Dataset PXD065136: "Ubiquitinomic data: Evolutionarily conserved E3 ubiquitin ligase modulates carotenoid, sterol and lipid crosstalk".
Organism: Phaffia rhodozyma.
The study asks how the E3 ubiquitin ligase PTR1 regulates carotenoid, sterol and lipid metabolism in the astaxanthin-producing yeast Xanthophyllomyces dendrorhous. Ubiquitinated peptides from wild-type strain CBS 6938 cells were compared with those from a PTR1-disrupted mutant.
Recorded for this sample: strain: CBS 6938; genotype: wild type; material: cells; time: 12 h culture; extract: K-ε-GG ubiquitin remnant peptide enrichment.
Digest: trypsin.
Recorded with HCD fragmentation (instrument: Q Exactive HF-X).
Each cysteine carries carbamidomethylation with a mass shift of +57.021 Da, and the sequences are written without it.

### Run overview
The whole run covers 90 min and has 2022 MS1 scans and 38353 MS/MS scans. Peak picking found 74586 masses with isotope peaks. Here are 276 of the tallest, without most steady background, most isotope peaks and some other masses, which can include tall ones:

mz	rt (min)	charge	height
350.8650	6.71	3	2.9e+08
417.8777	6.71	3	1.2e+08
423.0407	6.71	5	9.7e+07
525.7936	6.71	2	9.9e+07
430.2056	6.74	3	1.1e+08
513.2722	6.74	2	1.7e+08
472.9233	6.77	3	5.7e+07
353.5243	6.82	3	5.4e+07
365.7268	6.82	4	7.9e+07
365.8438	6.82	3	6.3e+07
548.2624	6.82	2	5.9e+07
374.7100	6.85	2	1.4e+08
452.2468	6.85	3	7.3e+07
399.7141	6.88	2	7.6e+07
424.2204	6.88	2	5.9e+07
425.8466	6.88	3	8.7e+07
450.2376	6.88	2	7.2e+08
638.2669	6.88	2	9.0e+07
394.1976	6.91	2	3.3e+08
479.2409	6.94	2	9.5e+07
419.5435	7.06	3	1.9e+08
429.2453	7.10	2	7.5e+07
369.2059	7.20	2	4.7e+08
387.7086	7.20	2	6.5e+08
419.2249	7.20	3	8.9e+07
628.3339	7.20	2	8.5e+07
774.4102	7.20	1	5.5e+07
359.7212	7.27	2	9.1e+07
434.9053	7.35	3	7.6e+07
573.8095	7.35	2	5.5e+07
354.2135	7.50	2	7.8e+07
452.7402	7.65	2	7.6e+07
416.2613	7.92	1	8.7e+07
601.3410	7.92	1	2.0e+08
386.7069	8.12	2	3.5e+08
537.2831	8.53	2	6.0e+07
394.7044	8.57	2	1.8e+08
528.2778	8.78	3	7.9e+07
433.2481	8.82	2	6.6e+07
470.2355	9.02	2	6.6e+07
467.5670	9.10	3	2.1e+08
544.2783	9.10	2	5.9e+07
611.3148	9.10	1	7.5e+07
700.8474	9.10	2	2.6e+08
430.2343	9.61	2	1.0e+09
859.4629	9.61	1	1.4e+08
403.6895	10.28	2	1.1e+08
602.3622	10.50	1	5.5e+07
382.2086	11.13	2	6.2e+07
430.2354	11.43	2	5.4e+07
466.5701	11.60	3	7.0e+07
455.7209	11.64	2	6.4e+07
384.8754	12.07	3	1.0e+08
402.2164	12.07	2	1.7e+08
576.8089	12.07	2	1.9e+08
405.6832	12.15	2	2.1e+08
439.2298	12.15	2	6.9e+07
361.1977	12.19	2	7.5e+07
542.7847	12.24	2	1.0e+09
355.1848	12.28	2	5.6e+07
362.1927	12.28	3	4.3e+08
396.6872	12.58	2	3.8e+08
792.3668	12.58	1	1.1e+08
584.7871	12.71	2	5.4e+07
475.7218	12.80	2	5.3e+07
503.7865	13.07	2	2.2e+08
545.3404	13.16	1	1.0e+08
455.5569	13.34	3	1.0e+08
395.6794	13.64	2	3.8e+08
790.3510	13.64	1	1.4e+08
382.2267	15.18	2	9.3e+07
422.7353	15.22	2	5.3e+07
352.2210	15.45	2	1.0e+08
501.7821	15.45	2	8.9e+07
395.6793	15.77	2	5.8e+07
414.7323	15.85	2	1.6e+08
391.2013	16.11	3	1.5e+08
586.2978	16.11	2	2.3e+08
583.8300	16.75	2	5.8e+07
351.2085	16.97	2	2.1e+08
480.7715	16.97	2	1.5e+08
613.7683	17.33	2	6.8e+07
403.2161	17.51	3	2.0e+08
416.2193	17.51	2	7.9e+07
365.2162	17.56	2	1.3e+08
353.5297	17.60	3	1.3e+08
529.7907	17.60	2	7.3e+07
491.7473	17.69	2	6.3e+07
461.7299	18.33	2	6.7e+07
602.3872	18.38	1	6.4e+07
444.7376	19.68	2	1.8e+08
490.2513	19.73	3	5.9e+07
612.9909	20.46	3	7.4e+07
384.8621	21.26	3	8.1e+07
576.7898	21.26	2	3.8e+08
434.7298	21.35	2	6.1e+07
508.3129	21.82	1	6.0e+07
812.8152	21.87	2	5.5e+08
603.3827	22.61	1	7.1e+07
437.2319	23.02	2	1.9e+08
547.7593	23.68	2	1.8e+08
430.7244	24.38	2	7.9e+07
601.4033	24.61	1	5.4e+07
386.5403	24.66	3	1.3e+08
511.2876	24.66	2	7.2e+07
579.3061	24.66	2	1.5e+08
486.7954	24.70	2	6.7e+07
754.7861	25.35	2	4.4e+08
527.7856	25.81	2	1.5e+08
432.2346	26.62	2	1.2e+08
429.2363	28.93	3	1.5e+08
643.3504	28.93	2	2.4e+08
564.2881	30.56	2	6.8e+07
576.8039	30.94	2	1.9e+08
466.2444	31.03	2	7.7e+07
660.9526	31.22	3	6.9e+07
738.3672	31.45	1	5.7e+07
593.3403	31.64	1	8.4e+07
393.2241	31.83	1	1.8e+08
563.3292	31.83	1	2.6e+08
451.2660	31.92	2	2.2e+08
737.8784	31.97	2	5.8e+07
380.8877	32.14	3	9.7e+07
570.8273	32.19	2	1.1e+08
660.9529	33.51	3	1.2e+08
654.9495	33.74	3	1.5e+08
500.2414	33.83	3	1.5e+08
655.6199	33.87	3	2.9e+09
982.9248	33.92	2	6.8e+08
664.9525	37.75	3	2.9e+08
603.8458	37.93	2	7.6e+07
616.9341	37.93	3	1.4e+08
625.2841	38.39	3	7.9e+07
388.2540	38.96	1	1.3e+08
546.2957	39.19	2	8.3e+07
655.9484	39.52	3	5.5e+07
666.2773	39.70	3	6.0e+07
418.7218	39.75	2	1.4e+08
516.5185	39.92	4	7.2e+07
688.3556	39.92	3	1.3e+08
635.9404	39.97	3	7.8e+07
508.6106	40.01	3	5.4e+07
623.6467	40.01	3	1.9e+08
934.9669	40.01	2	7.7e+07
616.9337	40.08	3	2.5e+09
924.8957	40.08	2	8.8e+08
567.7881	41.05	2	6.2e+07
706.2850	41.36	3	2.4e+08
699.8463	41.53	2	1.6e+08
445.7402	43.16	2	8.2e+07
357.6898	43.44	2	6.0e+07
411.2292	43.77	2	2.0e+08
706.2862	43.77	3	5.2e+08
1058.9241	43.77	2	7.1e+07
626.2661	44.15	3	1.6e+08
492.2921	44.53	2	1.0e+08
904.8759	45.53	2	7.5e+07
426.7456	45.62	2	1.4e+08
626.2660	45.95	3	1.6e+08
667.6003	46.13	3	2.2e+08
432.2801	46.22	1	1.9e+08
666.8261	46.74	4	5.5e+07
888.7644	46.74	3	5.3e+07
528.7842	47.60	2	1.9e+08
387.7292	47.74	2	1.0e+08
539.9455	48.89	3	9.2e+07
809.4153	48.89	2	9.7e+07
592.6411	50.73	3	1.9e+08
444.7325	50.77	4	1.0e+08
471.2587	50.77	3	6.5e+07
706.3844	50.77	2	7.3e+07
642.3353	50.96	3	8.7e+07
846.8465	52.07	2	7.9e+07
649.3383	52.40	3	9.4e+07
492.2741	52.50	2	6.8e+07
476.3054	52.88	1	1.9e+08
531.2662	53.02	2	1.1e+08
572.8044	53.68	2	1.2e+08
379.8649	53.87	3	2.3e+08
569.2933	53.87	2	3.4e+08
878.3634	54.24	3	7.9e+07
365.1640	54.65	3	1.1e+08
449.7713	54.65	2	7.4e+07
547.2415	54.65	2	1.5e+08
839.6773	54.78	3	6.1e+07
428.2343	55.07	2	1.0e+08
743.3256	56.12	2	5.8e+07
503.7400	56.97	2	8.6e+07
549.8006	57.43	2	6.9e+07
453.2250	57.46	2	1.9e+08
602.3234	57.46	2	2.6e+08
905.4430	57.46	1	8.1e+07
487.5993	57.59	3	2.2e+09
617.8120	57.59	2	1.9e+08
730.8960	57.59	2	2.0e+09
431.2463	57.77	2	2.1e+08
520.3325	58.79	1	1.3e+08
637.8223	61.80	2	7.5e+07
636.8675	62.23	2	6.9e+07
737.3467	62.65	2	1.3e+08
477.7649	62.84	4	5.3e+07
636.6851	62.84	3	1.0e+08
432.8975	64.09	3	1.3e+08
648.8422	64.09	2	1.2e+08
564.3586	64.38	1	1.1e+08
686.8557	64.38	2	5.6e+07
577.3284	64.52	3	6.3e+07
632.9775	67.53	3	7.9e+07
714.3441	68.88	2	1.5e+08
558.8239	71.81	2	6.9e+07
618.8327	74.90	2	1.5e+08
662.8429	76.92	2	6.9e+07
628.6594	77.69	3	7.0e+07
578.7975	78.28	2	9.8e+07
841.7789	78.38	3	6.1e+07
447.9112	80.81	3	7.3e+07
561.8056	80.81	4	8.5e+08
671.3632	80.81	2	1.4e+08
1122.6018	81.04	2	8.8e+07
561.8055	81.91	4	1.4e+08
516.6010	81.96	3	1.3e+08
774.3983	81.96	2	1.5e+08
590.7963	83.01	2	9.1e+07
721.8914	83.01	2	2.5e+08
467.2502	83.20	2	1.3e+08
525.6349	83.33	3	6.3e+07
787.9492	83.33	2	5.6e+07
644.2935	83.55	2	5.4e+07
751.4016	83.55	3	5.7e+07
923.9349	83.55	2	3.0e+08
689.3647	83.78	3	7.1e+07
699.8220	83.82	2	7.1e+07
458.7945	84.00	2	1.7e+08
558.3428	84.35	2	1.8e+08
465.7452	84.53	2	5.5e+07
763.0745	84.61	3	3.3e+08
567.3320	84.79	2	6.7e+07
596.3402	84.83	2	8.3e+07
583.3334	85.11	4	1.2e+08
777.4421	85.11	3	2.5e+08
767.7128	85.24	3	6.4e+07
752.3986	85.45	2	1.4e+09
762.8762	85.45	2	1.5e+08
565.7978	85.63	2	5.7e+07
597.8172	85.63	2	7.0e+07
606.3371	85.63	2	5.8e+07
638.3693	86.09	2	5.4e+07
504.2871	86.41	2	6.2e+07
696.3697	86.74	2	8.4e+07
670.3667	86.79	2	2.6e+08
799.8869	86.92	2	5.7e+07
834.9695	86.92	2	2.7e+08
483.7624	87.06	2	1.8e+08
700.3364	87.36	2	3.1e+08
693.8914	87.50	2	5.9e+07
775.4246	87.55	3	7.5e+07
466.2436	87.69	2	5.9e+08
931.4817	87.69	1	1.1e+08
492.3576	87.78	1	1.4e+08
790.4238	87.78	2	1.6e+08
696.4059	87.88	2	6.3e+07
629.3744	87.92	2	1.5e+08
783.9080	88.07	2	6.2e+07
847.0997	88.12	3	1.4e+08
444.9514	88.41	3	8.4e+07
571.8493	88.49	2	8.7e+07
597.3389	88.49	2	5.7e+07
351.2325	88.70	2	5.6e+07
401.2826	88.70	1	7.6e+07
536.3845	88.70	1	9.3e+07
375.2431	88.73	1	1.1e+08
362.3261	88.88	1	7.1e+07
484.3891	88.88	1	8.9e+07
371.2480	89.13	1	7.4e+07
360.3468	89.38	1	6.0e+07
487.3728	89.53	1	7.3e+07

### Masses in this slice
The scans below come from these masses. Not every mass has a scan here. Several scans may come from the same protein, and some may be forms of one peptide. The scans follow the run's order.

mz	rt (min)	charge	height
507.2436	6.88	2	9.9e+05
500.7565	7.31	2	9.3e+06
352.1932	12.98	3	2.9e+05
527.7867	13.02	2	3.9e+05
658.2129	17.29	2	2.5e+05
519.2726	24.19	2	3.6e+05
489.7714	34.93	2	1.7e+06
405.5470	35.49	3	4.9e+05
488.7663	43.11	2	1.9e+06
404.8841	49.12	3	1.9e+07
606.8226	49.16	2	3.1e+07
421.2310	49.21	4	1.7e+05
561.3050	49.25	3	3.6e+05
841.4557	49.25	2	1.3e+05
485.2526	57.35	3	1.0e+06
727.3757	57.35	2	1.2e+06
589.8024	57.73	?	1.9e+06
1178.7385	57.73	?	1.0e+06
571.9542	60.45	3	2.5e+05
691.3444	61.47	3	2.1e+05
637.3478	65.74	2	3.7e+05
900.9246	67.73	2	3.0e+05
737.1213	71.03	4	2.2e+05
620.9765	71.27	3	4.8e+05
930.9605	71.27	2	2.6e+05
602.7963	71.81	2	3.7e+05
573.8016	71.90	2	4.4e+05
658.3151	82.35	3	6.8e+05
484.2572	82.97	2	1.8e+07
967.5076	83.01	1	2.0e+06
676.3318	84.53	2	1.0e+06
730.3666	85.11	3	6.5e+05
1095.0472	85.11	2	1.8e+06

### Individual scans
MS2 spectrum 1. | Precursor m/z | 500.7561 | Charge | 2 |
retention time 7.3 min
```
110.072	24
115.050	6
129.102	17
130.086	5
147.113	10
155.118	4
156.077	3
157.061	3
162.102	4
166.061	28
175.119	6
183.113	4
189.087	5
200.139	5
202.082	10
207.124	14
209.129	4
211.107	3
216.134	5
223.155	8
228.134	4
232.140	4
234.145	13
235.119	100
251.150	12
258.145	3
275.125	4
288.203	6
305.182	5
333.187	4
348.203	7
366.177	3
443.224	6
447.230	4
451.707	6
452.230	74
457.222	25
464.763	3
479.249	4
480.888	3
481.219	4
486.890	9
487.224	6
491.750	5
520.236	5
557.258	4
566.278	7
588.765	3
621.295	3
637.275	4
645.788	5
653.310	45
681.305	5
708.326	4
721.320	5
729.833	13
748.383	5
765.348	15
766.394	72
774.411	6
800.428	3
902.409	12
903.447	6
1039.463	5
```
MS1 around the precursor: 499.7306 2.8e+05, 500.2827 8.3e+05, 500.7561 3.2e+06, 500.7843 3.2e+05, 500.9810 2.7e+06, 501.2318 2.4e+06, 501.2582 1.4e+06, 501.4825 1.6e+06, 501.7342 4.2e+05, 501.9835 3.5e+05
Candidates:
* PHLSSSSASK, 99%
Annotated peaks: [(147.113, "y1"), (234.145, "y2"), (305.182, "y3"), (479.249, "y5"), (566.278, "y6"), (653.310, "y7"), (766.394, "y8"), (903.447, "y9"), (452.230, "y9^2+"), (235.119, "b2"), (348.203, "b3"), (129.102, "y1-H2O"), (130.086, "y1-NH3"), (216.134, "y2-H2O"), (748.383, "y8-H2O"), (443.224, "y9-H2O^2+"), (207.124, "a2"), (491.750, "precursor-H2O^2+"), (223.155, "int. HL-CO"), (251.150, "int. HL"), (110.072, "imm(H)")]
Likely co-fragmented peptide: GGSNLNPANHHHGSSSNTGR, charge 4, m/z 500.98; its peaks: b2 115.050, y1 175.119, b3 202.082, y2 232.140, y3 333.187, y4 447.230, y6 621.295, y7 708.326, y8 765.348, y9 902.409, y10 1039.463

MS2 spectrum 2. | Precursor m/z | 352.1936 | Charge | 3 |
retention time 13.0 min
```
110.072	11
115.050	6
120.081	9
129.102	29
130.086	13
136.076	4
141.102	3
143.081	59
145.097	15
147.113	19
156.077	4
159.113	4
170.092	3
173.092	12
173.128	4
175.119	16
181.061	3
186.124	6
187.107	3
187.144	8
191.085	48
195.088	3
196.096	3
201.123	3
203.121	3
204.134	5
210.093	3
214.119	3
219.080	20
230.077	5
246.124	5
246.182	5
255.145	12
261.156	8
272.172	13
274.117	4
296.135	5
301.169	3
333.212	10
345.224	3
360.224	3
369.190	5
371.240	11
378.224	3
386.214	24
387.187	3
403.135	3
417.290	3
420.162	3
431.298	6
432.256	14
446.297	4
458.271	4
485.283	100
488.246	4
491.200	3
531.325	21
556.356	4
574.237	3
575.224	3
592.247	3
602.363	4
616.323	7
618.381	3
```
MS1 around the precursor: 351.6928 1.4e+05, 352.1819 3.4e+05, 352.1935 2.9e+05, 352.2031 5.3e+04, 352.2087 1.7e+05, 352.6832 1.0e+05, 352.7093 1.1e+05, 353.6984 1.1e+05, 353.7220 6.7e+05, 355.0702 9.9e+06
Candidates:
* QNGHATLSVK, 90%
Annotated peaks: [(147.113, "y1"), (246.182, "y2"), (333.212, "y3"), (446.297, "y4"), (618.381, "y6"), (378.224, "y7^2+"), (129.102, "y1-H2O"), (130.086, "y1-NH3"), (420.162, "b4-NH3"), (210.093, "b4-H2O^2+"), (491.200, "b5-NH3"), (592.247, "b6-NH3"), (296.135, "b6-H2O^2+"), (110.072, "imm(H)")]

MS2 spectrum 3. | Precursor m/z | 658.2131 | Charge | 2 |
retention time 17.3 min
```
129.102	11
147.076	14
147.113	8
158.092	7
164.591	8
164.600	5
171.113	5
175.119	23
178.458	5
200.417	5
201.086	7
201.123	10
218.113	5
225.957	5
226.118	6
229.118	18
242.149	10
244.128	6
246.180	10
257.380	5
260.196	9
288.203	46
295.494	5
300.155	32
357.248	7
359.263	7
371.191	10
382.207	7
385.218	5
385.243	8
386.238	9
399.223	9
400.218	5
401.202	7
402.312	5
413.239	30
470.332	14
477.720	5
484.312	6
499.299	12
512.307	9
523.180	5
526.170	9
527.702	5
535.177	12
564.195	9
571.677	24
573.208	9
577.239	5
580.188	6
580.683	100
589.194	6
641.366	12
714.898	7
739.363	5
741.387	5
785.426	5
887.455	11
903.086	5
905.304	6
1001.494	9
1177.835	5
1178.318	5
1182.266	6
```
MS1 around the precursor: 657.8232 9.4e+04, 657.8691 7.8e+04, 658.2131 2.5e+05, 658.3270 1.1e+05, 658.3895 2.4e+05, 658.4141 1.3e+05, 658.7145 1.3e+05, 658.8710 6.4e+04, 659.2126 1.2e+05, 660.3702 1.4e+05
Candidates: no confident match

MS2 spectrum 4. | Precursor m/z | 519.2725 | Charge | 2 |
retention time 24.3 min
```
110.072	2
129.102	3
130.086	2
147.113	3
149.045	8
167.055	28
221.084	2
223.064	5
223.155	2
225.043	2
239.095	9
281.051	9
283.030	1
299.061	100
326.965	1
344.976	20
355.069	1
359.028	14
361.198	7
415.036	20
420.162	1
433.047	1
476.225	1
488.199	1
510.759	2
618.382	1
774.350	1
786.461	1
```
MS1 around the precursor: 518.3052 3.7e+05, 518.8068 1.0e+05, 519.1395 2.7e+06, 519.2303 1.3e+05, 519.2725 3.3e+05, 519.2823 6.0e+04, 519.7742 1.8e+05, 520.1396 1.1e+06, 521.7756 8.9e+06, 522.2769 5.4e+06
Candidates:
* (-17.03)-QNGHATLSVK, 60%
Annotated peaks: [(147.113, "y1"), (618.382, "y6"), (420.162, "b4"), (129.102, "y1-H2O"), (130.086, "y1-NH3"), (774.350, "b8-H2O"), (510.759, "precursor-NH3^2+"), (110.072, "imm(H)")]

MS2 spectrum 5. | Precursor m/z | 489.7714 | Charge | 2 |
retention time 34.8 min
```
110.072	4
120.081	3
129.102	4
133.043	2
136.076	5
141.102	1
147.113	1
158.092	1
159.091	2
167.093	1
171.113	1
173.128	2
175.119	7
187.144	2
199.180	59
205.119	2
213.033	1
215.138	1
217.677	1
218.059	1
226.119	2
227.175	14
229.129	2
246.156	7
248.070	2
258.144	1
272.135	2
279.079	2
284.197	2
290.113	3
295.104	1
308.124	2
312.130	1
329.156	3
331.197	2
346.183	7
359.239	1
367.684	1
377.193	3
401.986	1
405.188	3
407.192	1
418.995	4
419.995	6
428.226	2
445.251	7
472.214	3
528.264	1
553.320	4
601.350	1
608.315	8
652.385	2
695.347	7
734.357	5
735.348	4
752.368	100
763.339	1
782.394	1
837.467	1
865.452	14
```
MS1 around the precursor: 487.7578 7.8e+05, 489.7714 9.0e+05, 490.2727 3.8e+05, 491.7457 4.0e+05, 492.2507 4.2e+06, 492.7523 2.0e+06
Candidates:
* IIGSYVGNR, 99%
Annotated peaks: [(175.119, "y1"), (346.183, "y3"), (445.251, "y4"), (608.315, "y5"), (695.347, "y6"), (752.368, "y7"), (865.452, "y8"), (227.175, "b2"), (284.197, "b3"), (158.092, "y1-NH3"), (272.135, "y2-NH3"), (329.156, "y3-NH3"), (428.226, "y4-NH3"), (734.357, "y7-H2O"), (735.348, "y7-NH3"), (367.684, "y7-H2O^2+"), (199.180, "a2"), (171.113, "int. IG"), (258.144, "int. IGS"), (290.113, "int. GSY-H2O"), (308.124, "int. GSY"), (407.192, "int. GSYV"), (136.076, "imm(Y)")]

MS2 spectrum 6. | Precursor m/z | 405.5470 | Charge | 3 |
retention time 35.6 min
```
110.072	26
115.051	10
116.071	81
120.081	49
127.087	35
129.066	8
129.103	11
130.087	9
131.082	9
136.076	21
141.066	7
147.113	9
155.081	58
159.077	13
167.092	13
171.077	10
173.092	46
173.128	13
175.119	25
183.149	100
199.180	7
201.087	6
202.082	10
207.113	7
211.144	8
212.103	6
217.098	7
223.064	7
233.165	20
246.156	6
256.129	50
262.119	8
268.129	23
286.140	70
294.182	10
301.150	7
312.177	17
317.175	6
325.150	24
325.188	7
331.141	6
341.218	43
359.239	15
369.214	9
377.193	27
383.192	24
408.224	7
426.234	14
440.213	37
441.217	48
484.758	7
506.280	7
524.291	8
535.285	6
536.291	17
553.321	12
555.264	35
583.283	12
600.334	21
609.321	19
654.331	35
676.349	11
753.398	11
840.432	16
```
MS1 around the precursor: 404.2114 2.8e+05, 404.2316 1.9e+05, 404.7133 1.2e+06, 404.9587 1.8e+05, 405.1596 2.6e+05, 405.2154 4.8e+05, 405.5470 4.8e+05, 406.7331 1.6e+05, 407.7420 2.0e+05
Candidates:
* IFNSVVNEHR, 99%
Annotated peaks: [(175.119, "y1"), (312.177, "y2"), (441.217, "y3"), (555.264, "y4"), (654.331, "y5"), (753.398, "y6"), (840.432, "y7"), (233.165, "a2"), (301.150, "int. NSV"), (110.072, "imm(H)"), (120.081, "imm(F)")]

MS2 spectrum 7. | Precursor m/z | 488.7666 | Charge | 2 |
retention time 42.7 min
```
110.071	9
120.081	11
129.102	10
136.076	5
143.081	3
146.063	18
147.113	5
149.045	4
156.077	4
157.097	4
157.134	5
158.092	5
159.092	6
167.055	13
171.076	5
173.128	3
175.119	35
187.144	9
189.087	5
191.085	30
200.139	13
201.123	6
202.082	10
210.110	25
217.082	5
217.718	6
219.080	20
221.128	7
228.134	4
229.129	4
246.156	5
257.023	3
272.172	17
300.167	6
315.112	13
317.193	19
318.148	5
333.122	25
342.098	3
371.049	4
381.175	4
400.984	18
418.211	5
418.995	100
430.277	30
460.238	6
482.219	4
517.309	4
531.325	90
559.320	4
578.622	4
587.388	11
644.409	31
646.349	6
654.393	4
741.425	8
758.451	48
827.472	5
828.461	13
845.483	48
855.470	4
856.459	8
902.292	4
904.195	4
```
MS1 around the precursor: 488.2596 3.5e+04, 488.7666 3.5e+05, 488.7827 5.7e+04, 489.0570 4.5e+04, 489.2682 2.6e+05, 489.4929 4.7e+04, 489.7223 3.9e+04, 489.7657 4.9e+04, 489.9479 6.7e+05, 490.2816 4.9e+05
Candidates:
* MSNLTLAAR, 99%
Annotated peaks: [(175.119, "y1"), (246.156, "y2"), (317.193, "y3"), (430.277, "y4"), (531.325, "y5"), (644.409, "y6"), (758.451, "y7"), (845.483, "y8"), (219.080, "b2"), (333.122, "b3"), (158.092, "y1-NH3"), (229.129, "y2-NH3"), (300.167, "y3-NH3"), (741.425, "y7-NH3"), (827.472, "y8-H2O"), (828.461, "y8-NH3"), (315.112, "b3-H2O"), (191.085, "a2"), (143.081, "int. AA"), (200.139, "int. NL-CO"), (202.082, "int. SN"), (228.134, "int. NL")]

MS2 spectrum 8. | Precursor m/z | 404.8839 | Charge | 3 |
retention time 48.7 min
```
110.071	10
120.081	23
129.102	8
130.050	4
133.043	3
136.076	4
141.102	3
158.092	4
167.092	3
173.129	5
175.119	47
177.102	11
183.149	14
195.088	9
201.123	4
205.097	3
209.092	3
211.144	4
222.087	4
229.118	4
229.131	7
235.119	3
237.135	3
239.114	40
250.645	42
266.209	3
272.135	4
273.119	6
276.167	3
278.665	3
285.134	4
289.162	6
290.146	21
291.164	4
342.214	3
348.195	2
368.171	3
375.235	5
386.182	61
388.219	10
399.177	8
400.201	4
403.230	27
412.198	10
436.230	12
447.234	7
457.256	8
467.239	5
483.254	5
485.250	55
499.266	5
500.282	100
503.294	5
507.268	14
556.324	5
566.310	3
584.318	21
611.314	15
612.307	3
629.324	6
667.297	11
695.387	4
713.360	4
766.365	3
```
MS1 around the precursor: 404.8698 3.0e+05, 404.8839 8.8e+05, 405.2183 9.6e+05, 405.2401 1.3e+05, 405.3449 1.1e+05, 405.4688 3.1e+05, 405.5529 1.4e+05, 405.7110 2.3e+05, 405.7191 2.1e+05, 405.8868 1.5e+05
Candidates:
* THFVVEPIDR, 99%
Annotated peaks: [(175.119, "y1"), (290.146, "y2"), (403.230, "y3"), (500.282, "y4"), (250.645, "y4^2+"), (629.324, "y5"), (239.114, "b2"), (386.182, "b3"), (485.250, "b4"), (584.318, "b5"), (713.360, "b6"), (158.092, "y1-NH3"), (272.135, "y2-H2O"), (273.119, "y2-NH3"), (483.254, "y4-NH3"), (611.314, "y5-H2O"), (368.171, "b3-H2O"), (467.239, "b4-H2O"), (566.310, "b5-H2O"), (457.256, "a4"), (556.324, "a5"), (183.149, "int. PI-CO"), (201.123, "int. VE-CO"), (211.144, "int. PI"), (229.118, "int. VE"), (285.134, "int. HF"), (110.071, "imm(H)"), (120.081, "imm(F)")]

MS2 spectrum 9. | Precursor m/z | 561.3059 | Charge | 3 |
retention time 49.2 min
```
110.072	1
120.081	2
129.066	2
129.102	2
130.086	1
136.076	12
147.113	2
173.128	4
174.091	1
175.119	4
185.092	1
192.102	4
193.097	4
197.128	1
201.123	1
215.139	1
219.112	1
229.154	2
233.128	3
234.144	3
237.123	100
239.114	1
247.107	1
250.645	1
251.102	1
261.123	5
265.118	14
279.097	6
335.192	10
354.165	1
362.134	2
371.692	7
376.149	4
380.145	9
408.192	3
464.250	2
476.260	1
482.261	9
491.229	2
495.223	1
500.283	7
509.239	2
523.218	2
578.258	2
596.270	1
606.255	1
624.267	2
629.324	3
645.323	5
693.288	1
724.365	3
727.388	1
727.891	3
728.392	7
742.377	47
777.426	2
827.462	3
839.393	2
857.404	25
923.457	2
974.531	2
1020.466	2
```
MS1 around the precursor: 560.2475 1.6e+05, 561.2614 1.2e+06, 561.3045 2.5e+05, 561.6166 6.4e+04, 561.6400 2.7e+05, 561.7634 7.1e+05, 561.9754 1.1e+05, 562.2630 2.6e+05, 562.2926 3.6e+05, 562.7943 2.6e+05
Compared with scan 8, this peptide measures about 469.27 Da heavier. The peaks in common include scan 8's y1, y4, y4^2+ and y5.
Candidates:
* GAVK(+114.04)THFVVEPIDR, 90%
Annotated peaks: [(175.119, "y1"), (500.283, "y4"), (250.645, "y4^2+"), (629.324, "y5"), (728.392, "y6"), (827.462, "y7"), (974.531, "y8"), (727.891, "y11^2+"), (777.426, "y12^2+"), (129.066, "b2"), (110.072, "imm(H)"), (120.081, "imm(F)")]
Likely co-fragmented peptide: TYDPYFTSK, charge 2, m/z 561.26; its peaks: y1 147.113, y2 234.144, b2 265.118, y3 335.192, b3 380.145, y4 482.261, y5 645.323, y6 742.377, y7 857.404, y8 1020.466

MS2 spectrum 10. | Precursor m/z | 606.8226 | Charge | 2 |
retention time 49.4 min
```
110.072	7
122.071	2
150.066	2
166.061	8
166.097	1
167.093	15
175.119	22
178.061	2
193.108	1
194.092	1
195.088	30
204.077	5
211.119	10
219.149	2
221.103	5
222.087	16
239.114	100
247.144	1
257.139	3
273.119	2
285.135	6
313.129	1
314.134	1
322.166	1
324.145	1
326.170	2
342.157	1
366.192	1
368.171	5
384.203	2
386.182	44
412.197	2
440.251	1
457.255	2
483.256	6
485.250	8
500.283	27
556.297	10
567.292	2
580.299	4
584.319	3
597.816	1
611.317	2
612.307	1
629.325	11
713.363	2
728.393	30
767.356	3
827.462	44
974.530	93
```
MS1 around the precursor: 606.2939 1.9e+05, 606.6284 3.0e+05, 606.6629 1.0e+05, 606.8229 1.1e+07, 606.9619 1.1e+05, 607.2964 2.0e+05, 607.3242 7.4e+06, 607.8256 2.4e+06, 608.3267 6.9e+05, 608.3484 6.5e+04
Same neutral mass as scan 8, at another charge. Recurring here: scan 8's b2, b3, b4, b5, b6, y1, y4 and y5.
Candidates:
* THFVVEPIDR, 99%
Annotated peaks: [(175.119, "y1"), (500.283, "y4"), (629.325, "y5"), (728.393, "y6"), (827.462, "y7"), (974.530, "y8"), (556.297, "y9^2+"), (239.114, "b2"), (386.182, "b3"), (485.250, "b4"), (584.319, "b5"), (713.363, "b6"), (273.119, "y2-NH3"), (483.256, "y4-NH3"), (611.317, "y5-H2O"), (221.103, "b2-H2O"), (368.171, "b3-H2O"), (211.119, "a2"), (457.255, "a4"), (597.816, "precursor-H2O^2+"), (219.149, "int. FV-CO"), (247.144, "int. FV"), (257.139, "int. HF-CO"), (285.135, "int. HF"), (326.170, "int. VEP"), (384.203, "int. HFV"), (110.072, "imm(H)")]

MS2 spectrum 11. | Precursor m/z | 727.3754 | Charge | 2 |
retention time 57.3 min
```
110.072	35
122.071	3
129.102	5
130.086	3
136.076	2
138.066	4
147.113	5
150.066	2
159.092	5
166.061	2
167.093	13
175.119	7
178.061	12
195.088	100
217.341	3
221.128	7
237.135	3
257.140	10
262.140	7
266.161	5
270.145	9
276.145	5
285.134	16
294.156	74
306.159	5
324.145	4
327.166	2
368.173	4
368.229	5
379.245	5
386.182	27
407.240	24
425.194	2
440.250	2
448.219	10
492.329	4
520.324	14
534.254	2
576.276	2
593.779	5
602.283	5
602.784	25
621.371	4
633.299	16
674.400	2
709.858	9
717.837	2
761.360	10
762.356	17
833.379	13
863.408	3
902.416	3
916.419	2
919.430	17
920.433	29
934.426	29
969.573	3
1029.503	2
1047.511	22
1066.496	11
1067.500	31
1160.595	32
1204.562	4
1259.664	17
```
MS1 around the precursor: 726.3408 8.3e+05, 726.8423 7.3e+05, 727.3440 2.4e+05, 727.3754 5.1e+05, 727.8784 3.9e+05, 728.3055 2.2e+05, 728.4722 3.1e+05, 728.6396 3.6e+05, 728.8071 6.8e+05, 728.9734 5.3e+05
Candidates:
* GHVLLTAEGQWDK, 99%
Annotated peaks: [(147.113, "y1"), (262.140, "y2"), (448.219, "y3"), (576.276, "y4"), (633.299, "y5"), (833.379, "y7"), (934.426, "y8"), (1047.511, "y9"), (1160.595, "y10"), (1259.664, "y11"), (195.088, "b2"), (294.156, "b3"), (407.240, "b4"), (520.324, "b5"), (621.371, "b6"), (129.102, "y1-H2O"), (130.086, "y1-NH3"), (916.419, "y8-H2O"), (1029.503, "y9-H2O"), (276.145, "b3-H2O"), (674.400, "b7-H2O"), (167.093, "a2"), (266.161, "a3"), (379.245, "a4"), (492.329, "a5"), (237.135, "int. HV"), (110.072, "imm(H)"), (159.092, "imm(W)")]
Likely co-fragmented peptide: TFHFGTPTQEMR, charge 2, m/z 726.34; its peaks: y1 175.119, y2 306.159, b3 386.182, y6 761.360, y8 919.430, y9 1066.496

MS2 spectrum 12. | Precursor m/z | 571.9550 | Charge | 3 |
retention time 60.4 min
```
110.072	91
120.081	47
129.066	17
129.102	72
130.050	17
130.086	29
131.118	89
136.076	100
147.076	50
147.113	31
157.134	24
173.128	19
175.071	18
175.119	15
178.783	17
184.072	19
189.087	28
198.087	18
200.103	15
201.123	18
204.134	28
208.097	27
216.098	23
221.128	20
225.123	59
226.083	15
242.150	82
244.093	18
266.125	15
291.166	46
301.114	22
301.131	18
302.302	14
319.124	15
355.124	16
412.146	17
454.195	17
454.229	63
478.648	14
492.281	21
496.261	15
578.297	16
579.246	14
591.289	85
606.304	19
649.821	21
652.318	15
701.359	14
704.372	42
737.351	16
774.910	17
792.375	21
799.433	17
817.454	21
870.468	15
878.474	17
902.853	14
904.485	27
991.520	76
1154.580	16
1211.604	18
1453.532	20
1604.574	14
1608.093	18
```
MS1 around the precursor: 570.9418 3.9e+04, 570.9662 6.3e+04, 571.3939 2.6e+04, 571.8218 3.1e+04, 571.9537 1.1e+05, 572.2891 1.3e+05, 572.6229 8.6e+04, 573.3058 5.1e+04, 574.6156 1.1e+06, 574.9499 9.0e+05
Candidates:
* IQSSSGYSSLIHYSGK, 99%
Annotated peaks: [(147.113, "y1"), (204.134, "y2"), (291.166, "y3"), (454.229, "y4"), (591.289, "y5"), (704.372, "y6"), (817.454, "y7"), (904.485, "y8"), (991.520, "y9"), (496.261, "y9^2+"), (1154.580, "y10"), (1211.604, "y11"), (606.304, "y11^2+"), (649.821, "y12^2+"), (242.150, "b2"), (129.102, "y1-H2O"), (130.086, "y1-NH3"), (792.375, "y15-NH3^2+"), (225.123, "b2-NH3"), (147.076, "int. SS-CO"), (173.128, "int. SL-CO"), (175.071, "int. SS"), (198.087, "int. QS-H2O"), (201.123, "int. SL"), (216.098, "int. QS"), (301.131, "int. HY"), (319.124, "int. SSSG"), (110.072, "imm(H)"), (136.076, "imm(Y)")]

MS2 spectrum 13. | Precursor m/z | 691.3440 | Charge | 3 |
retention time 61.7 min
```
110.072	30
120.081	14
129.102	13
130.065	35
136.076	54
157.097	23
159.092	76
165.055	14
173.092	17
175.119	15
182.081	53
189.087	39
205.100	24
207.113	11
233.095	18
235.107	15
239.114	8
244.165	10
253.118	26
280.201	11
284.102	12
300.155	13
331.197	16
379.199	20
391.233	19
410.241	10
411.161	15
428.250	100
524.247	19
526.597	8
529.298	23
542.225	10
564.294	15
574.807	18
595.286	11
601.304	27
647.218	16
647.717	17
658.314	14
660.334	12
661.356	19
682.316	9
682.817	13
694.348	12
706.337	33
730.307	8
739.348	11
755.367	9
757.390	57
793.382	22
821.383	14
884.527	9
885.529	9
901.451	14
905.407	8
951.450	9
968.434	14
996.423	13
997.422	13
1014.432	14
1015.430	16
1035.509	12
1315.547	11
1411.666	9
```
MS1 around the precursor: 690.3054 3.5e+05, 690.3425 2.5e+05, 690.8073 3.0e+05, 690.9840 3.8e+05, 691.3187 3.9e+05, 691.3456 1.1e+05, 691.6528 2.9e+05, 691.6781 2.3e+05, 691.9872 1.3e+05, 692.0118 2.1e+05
Candidates:
* GDTHLAVEQVSHHPPITAY, 99%
Annotated peaks: [(182.081, "y1"), (253.118, "y2"), (661.356, "y6"), (411.161, "b4"), (524.247, "b5"), (595.286, "b6"), (694.348, "b7"), (951.450, "b9"), (1411.666, "b13"), (706.337, "b13^2+"), (235.107, "y2-H2O"), (901.451, "b17-H2O^2+"), (300.155, "int. AVE"), (110.072, "imm(H)"), (136.076, "imm(Y)")]

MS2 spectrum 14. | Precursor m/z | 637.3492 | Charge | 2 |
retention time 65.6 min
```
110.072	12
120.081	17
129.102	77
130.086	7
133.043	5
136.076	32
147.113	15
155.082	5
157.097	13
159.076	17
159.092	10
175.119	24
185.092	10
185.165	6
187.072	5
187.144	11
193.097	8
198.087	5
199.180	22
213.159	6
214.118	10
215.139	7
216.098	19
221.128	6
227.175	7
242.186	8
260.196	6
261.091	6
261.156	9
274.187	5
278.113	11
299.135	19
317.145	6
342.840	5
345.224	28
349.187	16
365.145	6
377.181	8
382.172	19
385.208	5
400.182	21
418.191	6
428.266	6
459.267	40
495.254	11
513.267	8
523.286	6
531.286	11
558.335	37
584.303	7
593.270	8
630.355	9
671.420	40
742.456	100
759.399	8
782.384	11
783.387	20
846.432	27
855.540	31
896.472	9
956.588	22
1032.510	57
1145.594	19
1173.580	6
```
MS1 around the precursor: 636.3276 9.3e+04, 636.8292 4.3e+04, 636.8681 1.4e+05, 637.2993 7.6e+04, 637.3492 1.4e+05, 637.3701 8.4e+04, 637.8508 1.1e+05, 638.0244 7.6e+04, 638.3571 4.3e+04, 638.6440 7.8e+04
Candidates:
* KLWSEVADGIR, 99%
Annotated peaks: [(175.119, "y1"), (345.224, "y3"), (531.286, "y5"), (630.355, "y6"), (759.399, "y7"), (846.432, "y8"), (1032.510, "y9"), (1145.594, "y10"), (242.186, "b2"), (428.266, "b3"), (159.092, "imm(W)")]
Likely co-fragmented peptide: TGGTTIALVGQVR, charge 2, m/z 636.87; its peaks: b2 159.076, b3 216.098, y2 274.187, b4 317.145, b5 418.191, y4 459.267, y5 558.335, y6 671.420, y7 742.456, y8 855.540, y9 956.588

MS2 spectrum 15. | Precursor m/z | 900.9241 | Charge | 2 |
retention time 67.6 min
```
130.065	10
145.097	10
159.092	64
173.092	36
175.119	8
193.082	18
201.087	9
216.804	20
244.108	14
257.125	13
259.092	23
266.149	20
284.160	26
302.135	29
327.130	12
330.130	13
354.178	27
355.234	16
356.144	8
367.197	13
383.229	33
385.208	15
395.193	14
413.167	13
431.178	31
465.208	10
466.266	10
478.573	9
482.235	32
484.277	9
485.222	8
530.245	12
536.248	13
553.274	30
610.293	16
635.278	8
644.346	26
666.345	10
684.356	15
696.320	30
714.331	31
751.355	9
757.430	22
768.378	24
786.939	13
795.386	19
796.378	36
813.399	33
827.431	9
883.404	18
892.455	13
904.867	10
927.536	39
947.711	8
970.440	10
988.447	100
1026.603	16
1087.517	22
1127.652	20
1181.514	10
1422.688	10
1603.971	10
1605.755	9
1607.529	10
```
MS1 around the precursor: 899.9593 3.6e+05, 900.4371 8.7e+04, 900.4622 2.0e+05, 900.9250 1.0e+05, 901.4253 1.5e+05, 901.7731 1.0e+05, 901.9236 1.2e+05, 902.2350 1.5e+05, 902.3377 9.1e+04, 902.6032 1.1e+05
Candidates:
* TAEEPSVVPAGQQAGWSS, 90%
Annotated peaks: [(193.082, "y2"), (635.278, "y6"), (988.447, "y10"), (1087.517, "y11"), (173.092, "b2"), (302.135, "b3"), (431.178, "b4"), (714.331, "b7"), (813.399, "b8"), (1422.688, "b15"), (970.440, "y10-H2O"), (413.167, "b4-H2O"), (696.320, "b7-H2O"), (795.386, "b8-H2O"), (145.097, "a2"), (257.125, "int. AGQ"), (266.149, "int. PSV-H2O"), (284.160, "int. PSV"), (330.130, "int. AEE"), (354.178, "int. PAGQ"), (356.144, "int. EEP"), (383.229, "int. PSVV"), (482.235, "int. PAGQQ"), (553.274, "int. PAGQQA"), (159.092, "imm(W)")]

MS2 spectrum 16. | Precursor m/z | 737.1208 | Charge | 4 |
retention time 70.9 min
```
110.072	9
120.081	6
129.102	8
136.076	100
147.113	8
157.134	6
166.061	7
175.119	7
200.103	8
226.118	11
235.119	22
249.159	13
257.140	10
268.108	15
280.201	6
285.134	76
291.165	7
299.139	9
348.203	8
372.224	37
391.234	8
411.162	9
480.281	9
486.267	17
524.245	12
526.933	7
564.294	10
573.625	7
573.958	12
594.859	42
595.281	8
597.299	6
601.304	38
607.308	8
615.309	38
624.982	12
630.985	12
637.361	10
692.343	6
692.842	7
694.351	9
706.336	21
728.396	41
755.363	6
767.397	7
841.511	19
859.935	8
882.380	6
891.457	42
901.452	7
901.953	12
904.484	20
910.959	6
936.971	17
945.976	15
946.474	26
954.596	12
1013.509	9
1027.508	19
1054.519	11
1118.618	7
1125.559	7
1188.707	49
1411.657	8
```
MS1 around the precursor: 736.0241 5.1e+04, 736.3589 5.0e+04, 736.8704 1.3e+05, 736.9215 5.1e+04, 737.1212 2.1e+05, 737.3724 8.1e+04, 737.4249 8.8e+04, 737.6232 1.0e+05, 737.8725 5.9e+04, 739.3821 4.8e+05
Candidates:
* GDTHLAVEQVSHHPPITAYYIENPQK picked at isotope +1, 99%
Annotated peaks: [(147.113, "y1"), (372.224, "y3"), (486.267, "y4"), (615.309, "y5"), (728.396, "y6"), (891.457, "y7"), (1054.519, "y8"), (1125.559, "y9"), (767.397, "y13^2+"), (411.162, "b4"), (524.245, "b5"), (595.281, "b6"), (694.351, "b7"), (706.336, "b13^2+"), (859.935, "b16^2+"), (573.625, "b16^3+"), (607.308, "b17^3+"), (945.976, "b18^2+"), (630.985, "b18^3+"), (1027.508, "b19^2+"), (129.102, "y1-H2O"), (597.299, "y5-H2O"), (901.452, "b17-H2O^2+"), (936.971, "b18-H2O^2+"), (226.118, "int. PQ"), (235.119, "int. HP"), (480.281, "int. PPITA"), (110.072, "imm(H)"), (136.076, "imm(Y)"), (573.958, "b16^3+ M+1"), (901.953, "b17-H2O^2+ M+1"), (946.474, "b18^2+ M+1")]

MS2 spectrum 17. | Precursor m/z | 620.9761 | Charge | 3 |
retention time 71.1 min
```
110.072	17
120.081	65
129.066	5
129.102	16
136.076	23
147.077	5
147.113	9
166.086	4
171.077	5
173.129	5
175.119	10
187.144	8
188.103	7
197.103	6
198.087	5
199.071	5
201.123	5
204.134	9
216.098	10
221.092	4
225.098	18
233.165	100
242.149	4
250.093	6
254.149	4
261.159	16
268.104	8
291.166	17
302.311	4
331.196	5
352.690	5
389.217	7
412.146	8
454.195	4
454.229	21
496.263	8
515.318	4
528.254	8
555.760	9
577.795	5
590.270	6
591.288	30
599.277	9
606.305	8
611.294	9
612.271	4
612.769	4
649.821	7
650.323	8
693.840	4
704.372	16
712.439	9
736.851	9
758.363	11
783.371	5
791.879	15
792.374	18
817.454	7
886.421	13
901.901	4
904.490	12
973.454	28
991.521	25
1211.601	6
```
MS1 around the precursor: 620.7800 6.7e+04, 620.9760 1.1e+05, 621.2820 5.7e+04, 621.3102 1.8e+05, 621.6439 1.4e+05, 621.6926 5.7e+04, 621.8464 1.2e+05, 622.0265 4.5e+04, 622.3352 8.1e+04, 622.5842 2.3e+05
Compared with scan 12, this peptide measures about 147.06 Da heavier. Recurring here: that scan's y6, y7, y8, y9, y9^2+, y11, y11^2+ and y12^2+. Moved by the same mass: scan 12's b2 to 389.217 (b3 here).
Candidates:
* FIQSSSGYSSLIHYSGK, 99%
Annotated peaks: [(147.113, "y1"), (204.134, "y2"), (291.166, "y3"), (454.229, "y4"), (591.288, "y5"), (704.372, "y6"), (352.690, "y6^2+"), (817.454, "y7"), (904.490, "y8"), (991.521, "y9"), (496.263, "y9^2+"), (577.795, "y10^2+"), (1211.601, "y11"), (606.305, "y11^2+"), (649.821, "y12^2+"), (736.851, "y14^2+"), (261.159, "b2"), (389.217, "b3"), (129.102, "y1-H2O"), (791.879, "y15-H2O^2+"), (792.374, "y15-NH3^2+"), (233.165, "a2"), (173.129, "int. SL-CO"), (188.103, "int. QS-CO"), (198.087, "int. QS-H2O"), (201.123, "int. SL"), (216.098, "int. QS"), (221.092, "int. GY"), (242.149, "int. IQ"), (110.072, "imm(H)"), (120.081, "imm(F)"), (136.076, "imm(Y)"), (650.323, "y12^2+ M+1")]

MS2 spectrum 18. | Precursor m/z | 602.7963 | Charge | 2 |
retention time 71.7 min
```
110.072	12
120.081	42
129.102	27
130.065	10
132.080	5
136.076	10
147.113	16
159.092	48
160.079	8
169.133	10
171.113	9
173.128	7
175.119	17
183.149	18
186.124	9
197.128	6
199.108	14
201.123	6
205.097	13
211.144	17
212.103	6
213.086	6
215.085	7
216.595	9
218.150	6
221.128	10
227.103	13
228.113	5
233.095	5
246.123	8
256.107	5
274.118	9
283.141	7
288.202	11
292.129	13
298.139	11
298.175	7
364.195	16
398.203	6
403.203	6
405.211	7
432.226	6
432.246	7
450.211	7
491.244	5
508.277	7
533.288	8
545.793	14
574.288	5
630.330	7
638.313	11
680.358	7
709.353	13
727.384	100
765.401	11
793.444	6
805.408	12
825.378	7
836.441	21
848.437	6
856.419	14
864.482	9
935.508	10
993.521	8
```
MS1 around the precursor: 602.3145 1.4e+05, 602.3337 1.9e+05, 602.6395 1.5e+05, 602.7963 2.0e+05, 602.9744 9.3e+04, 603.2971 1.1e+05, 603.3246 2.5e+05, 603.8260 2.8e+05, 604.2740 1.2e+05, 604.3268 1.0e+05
Candidates:
* FGSWPNLNNR, 99%
Annotated peaks: [(175.119, "y1"), (403.203, "y3"), (630.330, "y5"), (727.384, "y6"), (364.195, "y6^2+"), (205.097, "b2"), (292.129, "b3"), (274.118, "b3-H2O"), (120.081, "imm(F)"), (159.092, "imm(W)")]

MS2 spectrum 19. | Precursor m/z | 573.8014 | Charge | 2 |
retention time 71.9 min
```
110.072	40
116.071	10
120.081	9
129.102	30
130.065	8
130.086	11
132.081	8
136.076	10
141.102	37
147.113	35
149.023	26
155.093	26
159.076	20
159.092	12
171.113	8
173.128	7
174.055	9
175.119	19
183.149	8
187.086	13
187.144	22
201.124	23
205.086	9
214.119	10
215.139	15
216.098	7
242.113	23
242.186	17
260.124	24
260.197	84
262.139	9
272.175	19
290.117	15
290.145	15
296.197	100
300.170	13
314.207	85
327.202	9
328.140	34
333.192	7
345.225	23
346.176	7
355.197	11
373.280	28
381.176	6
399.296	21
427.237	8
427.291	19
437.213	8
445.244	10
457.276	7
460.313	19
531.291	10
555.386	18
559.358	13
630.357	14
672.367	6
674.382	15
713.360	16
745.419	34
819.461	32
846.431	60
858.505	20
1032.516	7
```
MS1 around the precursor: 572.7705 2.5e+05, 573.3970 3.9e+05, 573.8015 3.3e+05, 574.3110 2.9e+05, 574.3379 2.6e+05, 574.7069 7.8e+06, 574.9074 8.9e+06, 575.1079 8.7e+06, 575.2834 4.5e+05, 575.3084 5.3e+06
Candidates:
* LWSEVADGIR picked at isotope +1, 85%
Annotated peaks: [(175.119, "y1"), (345.225, "y3"), (531.291, "y5"), (630.357, "y6"), (846.431, "y8"), (1032.516, "y9"), (300.170, "b2"), (272.175, "a2"), (159.092, "imm(W)")]

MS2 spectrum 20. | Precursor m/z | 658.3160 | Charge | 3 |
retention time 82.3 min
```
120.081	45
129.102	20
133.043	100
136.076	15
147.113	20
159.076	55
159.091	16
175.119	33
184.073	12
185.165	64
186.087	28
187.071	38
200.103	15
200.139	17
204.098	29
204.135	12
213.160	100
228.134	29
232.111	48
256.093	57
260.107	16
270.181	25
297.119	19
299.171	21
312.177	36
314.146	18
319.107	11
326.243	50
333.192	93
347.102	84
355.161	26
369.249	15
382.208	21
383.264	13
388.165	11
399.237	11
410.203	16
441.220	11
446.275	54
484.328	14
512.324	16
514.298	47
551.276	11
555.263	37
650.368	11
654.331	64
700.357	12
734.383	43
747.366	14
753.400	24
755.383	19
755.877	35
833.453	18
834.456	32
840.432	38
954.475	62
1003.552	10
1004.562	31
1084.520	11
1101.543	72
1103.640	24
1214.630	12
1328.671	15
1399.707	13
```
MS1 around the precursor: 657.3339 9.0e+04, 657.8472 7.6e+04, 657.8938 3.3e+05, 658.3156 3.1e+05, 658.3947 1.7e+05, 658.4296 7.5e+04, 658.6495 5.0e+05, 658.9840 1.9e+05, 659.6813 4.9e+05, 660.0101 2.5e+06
Compared with scan 6, this peptide measures about 758.31 Da heavier. Shared peaks include that scan's y1, y2, y3, y4, y5, y6 and y7.
Candidates:
* DACVQANIFNSVVNEHR, 99%
Annotated peaks: [(175.119, "y1"), (312.177, "y2"), (441.220, "y3"), (555.263, "y4"), (654.331, "y5"), (753.400, "y6"), (840.432, "y7"), (954.475, "y8"), (1101.543, "y9"), (551.276, "y9^2+"), (1214.630, "y10"), (1328.671, "y11"), (1399.707, "y12"), (700.357, "y12^2+"), (187.071, "b2"), (347.102, "b3"), (1084.520, "y9-NH3"), (755.383, "y13-H2O^2+"), (755.877, "y13-NH3^2+"), (159.076, "a2"), (319.107, "a3"), (299.171, "int. VQA"), (314.146, "int. QAN"), (388.165, "int. CVQ"), (120.081, "imm(F)"), (133.043, "imm(C(cam))")]
Likely co-fragmented peptide: LVVGLVGYPNVGK, charge 2, m/z 657.89; its peaks: y1 147.113, y2 204.135, b2 213.160, b4 369.249, y5 514.298, y7 734.383, y8 833.453, y10 1003.552

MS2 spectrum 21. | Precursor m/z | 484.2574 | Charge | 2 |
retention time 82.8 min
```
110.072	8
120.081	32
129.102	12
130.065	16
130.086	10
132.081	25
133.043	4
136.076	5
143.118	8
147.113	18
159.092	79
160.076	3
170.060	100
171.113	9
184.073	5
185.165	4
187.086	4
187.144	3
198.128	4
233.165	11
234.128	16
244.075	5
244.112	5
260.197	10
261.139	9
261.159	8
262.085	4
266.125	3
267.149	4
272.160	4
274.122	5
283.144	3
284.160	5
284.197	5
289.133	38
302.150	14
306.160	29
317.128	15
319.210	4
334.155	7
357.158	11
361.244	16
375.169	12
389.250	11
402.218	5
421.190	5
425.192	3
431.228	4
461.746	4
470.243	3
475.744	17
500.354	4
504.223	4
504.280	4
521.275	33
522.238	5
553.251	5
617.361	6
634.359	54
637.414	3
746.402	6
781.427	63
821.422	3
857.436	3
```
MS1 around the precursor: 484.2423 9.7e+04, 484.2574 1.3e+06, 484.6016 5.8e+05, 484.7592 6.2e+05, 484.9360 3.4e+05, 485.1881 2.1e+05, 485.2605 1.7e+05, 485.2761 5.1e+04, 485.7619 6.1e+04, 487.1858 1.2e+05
Candidates:
* WFICTLK, 99%
Annotated peaks: [(147.113, "y1"), (260.197, "y2"), (361.244, "y3"), (521.275, "y4"), (261.139, "y4^2+"), (634.359, "y5"), (781.427, "y6"), (334.155, "b2"), (129.102, "y1-H2O"), (130.086, "y1-NH3"), (306.160, "a2"), (475.744, "precursor-NH3^2+"), (233.165, "int. FI-CO"), (244.075, "int. CT-H2O"), (261.159, "int. FI"), (262.085, "int. CT"), (274.122, "int. IC"), (357.158, "int. ICT-H2O"), (375.169, "int. ICT"), (421.190, "int. FIC"), (522.238, "int. FICT"), (120.081, "imm(F)"), (133.043, "imm(C(cam))"), (159.092, "imm(W)")]

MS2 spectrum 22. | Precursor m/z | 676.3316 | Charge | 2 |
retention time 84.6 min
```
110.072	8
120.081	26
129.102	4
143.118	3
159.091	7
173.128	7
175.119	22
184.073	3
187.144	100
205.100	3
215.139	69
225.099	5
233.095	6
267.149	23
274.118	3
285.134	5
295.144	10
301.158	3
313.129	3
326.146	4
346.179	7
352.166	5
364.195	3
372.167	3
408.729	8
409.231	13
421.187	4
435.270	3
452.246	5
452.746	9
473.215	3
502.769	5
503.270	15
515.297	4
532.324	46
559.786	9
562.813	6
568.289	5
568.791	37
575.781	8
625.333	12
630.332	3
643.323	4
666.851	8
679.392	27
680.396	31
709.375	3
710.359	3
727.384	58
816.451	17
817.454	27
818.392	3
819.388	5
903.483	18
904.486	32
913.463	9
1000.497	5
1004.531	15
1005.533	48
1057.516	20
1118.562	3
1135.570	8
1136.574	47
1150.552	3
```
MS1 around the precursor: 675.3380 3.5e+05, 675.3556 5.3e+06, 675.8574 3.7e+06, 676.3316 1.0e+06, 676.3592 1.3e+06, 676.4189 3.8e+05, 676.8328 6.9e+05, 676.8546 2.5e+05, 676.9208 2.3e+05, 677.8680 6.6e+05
Relative to scan 18, the neutral mass is about 147.07 Da heavier. Recurring here: that scan's y1, y5, y6 and y6^2+. Moved by the same mass: that scan's b2 to 352.166 (b3 here).
Candidates:
* FFGSWPNLNNR, 99%
Annotated peaks: [(175.119, "y1"), (630.332, "y5"), (727.384, "y6"), (364.195, "y6^2+"), (913.463, "y7"), (1000.497, "y8"), (1057.516, "y9"), (295.144, "b2"), (352.166, "b3"), (710.359, "y6-NH3"), (421.187, "b4-H2O"), (267.149, "a2"), (120.081, "imm(F)"), (159.091, "imm(W)")]

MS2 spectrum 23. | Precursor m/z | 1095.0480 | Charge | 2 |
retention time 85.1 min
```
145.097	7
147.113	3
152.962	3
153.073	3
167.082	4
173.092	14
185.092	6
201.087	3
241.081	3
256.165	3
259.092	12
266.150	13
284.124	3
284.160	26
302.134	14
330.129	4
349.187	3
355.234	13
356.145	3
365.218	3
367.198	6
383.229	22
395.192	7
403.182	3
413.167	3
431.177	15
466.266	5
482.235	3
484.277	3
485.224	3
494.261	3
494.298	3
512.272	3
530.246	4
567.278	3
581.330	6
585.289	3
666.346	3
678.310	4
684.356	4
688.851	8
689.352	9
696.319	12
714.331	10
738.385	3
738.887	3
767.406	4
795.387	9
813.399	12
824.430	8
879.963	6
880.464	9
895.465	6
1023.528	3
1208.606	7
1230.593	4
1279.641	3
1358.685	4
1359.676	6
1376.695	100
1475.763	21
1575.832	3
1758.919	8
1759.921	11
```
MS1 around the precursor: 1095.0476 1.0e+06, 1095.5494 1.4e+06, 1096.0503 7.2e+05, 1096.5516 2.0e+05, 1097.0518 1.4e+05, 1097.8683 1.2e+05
Relative to scan 15, the neutral mass is about 388.25 Da heavier. Shared peaks include that scan's b2, b3, b4, b7 and b8. Moved by the same mass: that scan's y2 to 581.330 (y5 here), y6 to 1023.528 (y9 here), y10 to 1376.695 (y13 here), y11 to 1475.763 (y14 here).
Candidates:
* TAEEPSVVPAGQQAGWSSFIK, 99%
Annotated peaks: [(147.113, "y1"), (494.298, "y4"), (581.330, "y5"), (767.406, "y6"), (824.430, "y7"), (895.465, "y8"), (1023.528, "y9"), (1208.606, "y11"), (1279.641, "y12"), (1376.695, "y13"), (688.851, "y13^2+"), (1475.763, "y14"), (738.385, "y14^2+"), (1758.919, "y17"), (879.963, "y17^2+"), (173.092, "b2"), (302.134, "b3"), (431.177, "b4"), (714.331, "b7"), (813.399, "b8"), (1358.685, "y13-H2O"), (1359.676, "y13-NH3"), (284.124, "b3-H2O"), (413.167, "b4-H2O"), (696.319, "b7-H2O"), (795.387, "b8-H2O"), (145.097, "a2"), (403.182, "a4"), (167.082, "int. PS-H2O"), (185.092, "int. PS"), (201.087, "int. AE"), (241.081, "int. EE-H2O"), (259.092, "int. EE"), (266.150, "int. PSV-H2O"), (284.160, "int. PSV"), (330.129, "int. AEE"), (356.145, "int. EEP"), (383.229, "int. PSVV"), (482.235, "int. PAGQQ"), (689.352, "y13^2+ M+1"), (738.887, "y14^2+ M+1"), (880.464, "y17^2+ M+1"), (1759.921, "y17 M+1")]

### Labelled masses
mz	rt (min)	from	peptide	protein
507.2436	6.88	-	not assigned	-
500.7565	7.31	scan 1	PHLSSSSASK	Oxysterol-binding protein (A0A0F7SVL9)
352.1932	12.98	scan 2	QNGHATLSVK	Oxysterol-binding protein (A0A0F7SVL9)
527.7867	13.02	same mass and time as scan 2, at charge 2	QNGHATLSVK	Oxysterol-binding protein (A0A0F7SVL9)
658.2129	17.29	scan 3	not assigned	-
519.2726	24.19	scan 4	(-17.03)-QNGHATLSVK (uncertain)	Oxysterol-binding protein (A0A0F7SVL9), if the peptide is right
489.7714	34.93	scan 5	IIGSYVGNR	ADH
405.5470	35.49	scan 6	IFNSVVNEHR	ADH
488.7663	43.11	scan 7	MSNLTLAAR	ADH
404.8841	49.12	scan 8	THFVVEPIDR	ADH
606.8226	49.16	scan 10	THFVVEPIDR	ADH
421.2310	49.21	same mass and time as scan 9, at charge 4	GAVK(+114.04)THFVVEPIDR	ADH
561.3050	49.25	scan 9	GAVK(+114.04)THFVVEPIDR	ADH
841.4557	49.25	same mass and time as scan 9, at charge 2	GAVK(+114.04)THFVVEPIDR	ADH
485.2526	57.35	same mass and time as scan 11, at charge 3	GHVLLTAEGQWDK	Oxysterol-binding protein (A0A0F7SVL9)
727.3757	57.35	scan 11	GHVLLTAEGQWDK	Oxysterol-binding protein (A0A0F7SVL9)
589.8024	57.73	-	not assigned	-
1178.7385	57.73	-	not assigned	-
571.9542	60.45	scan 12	IQSSSGYSSLIHYSGK	Oxysterol-binding protein (A0A0F7SVL9)
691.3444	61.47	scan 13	GDTHLAVEQVSHHPPITAY	Oxysterol-binding protein (A0A0F7SVL9)
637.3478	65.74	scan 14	KLWSEVADGIR	Oxysterol-binding protein (A0A0F7SVL9)
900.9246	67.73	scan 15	TAEEPSVVPAGQQAGWSS	Oxysterol-binding protein (A0A0F7SVL9)
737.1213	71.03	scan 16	GDTHLAVEQVSHHPPITAYYIENPQK picked at isotope +1	Oxysterol-binding protein (A0A0F7SVL9)
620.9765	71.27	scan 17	FIQSSSGYSSLIHYSGK	Oxysterol-binding protein (A0A0F7SVL9)
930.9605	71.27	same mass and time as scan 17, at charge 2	FIQSSSGYSSLIHYSGK	Oxysterol-binding protein (A0A0F7SVL9)
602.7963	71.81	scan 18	FGSWPNLNNR	Oxysterol-binding protein (A0A0F7SVL9)
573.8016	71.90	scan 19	LWSEVADGIR picked at isotope +1	Oxysterol-binding protein (A0A0F7SVL9)
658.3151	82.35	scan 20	DACVQANIFNSVVNEHR	ADH
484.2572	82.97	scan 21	WFICTLK	Oxysterol-binding protein (A0A0F7SVL9)
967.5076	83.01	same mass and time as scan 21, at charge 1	WFICTLK	Oxysterol-binding protein (A0A0F7SVL9)
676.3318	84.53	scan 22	FFGSWPNLNNR	Oxysterol-binding protein (A0A0F7SVL9)
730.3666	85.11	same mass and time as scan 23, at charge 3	TAEEPSVVPAGQQAGWSSFIK	Oxysterol-binding protein (A0A0F7SVL9)
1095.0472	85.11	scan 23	TAEEPSVVPAGQQAGWSSFIK	Oxysterol-binding protein (A0A0F7SVL9)

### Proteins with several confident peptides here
- Scans 1, 2, 11, 12, 13, 14, 15, 16, 17, 18, 19, 21, 22 and 23: 14 peptides of Oxysterol-binding protein (A0A0F7SVL9, Phaffia rhodozyma). These scans cover residues 2-32, 89-95, 120-156, 179-188, 223-239, 258-270 and 306-316 of its 393 residues. Scan 4 may belong here too.
- Scans 5, 6, 7, 8, 9, 10 and 20: 6 peptides of alcohol dehydrogenase (ADH, A0A1C9UKX6, Phaffia rhodozyma). These scans cover residues 342-367, 380-393 and 401-409 of its 415 residues.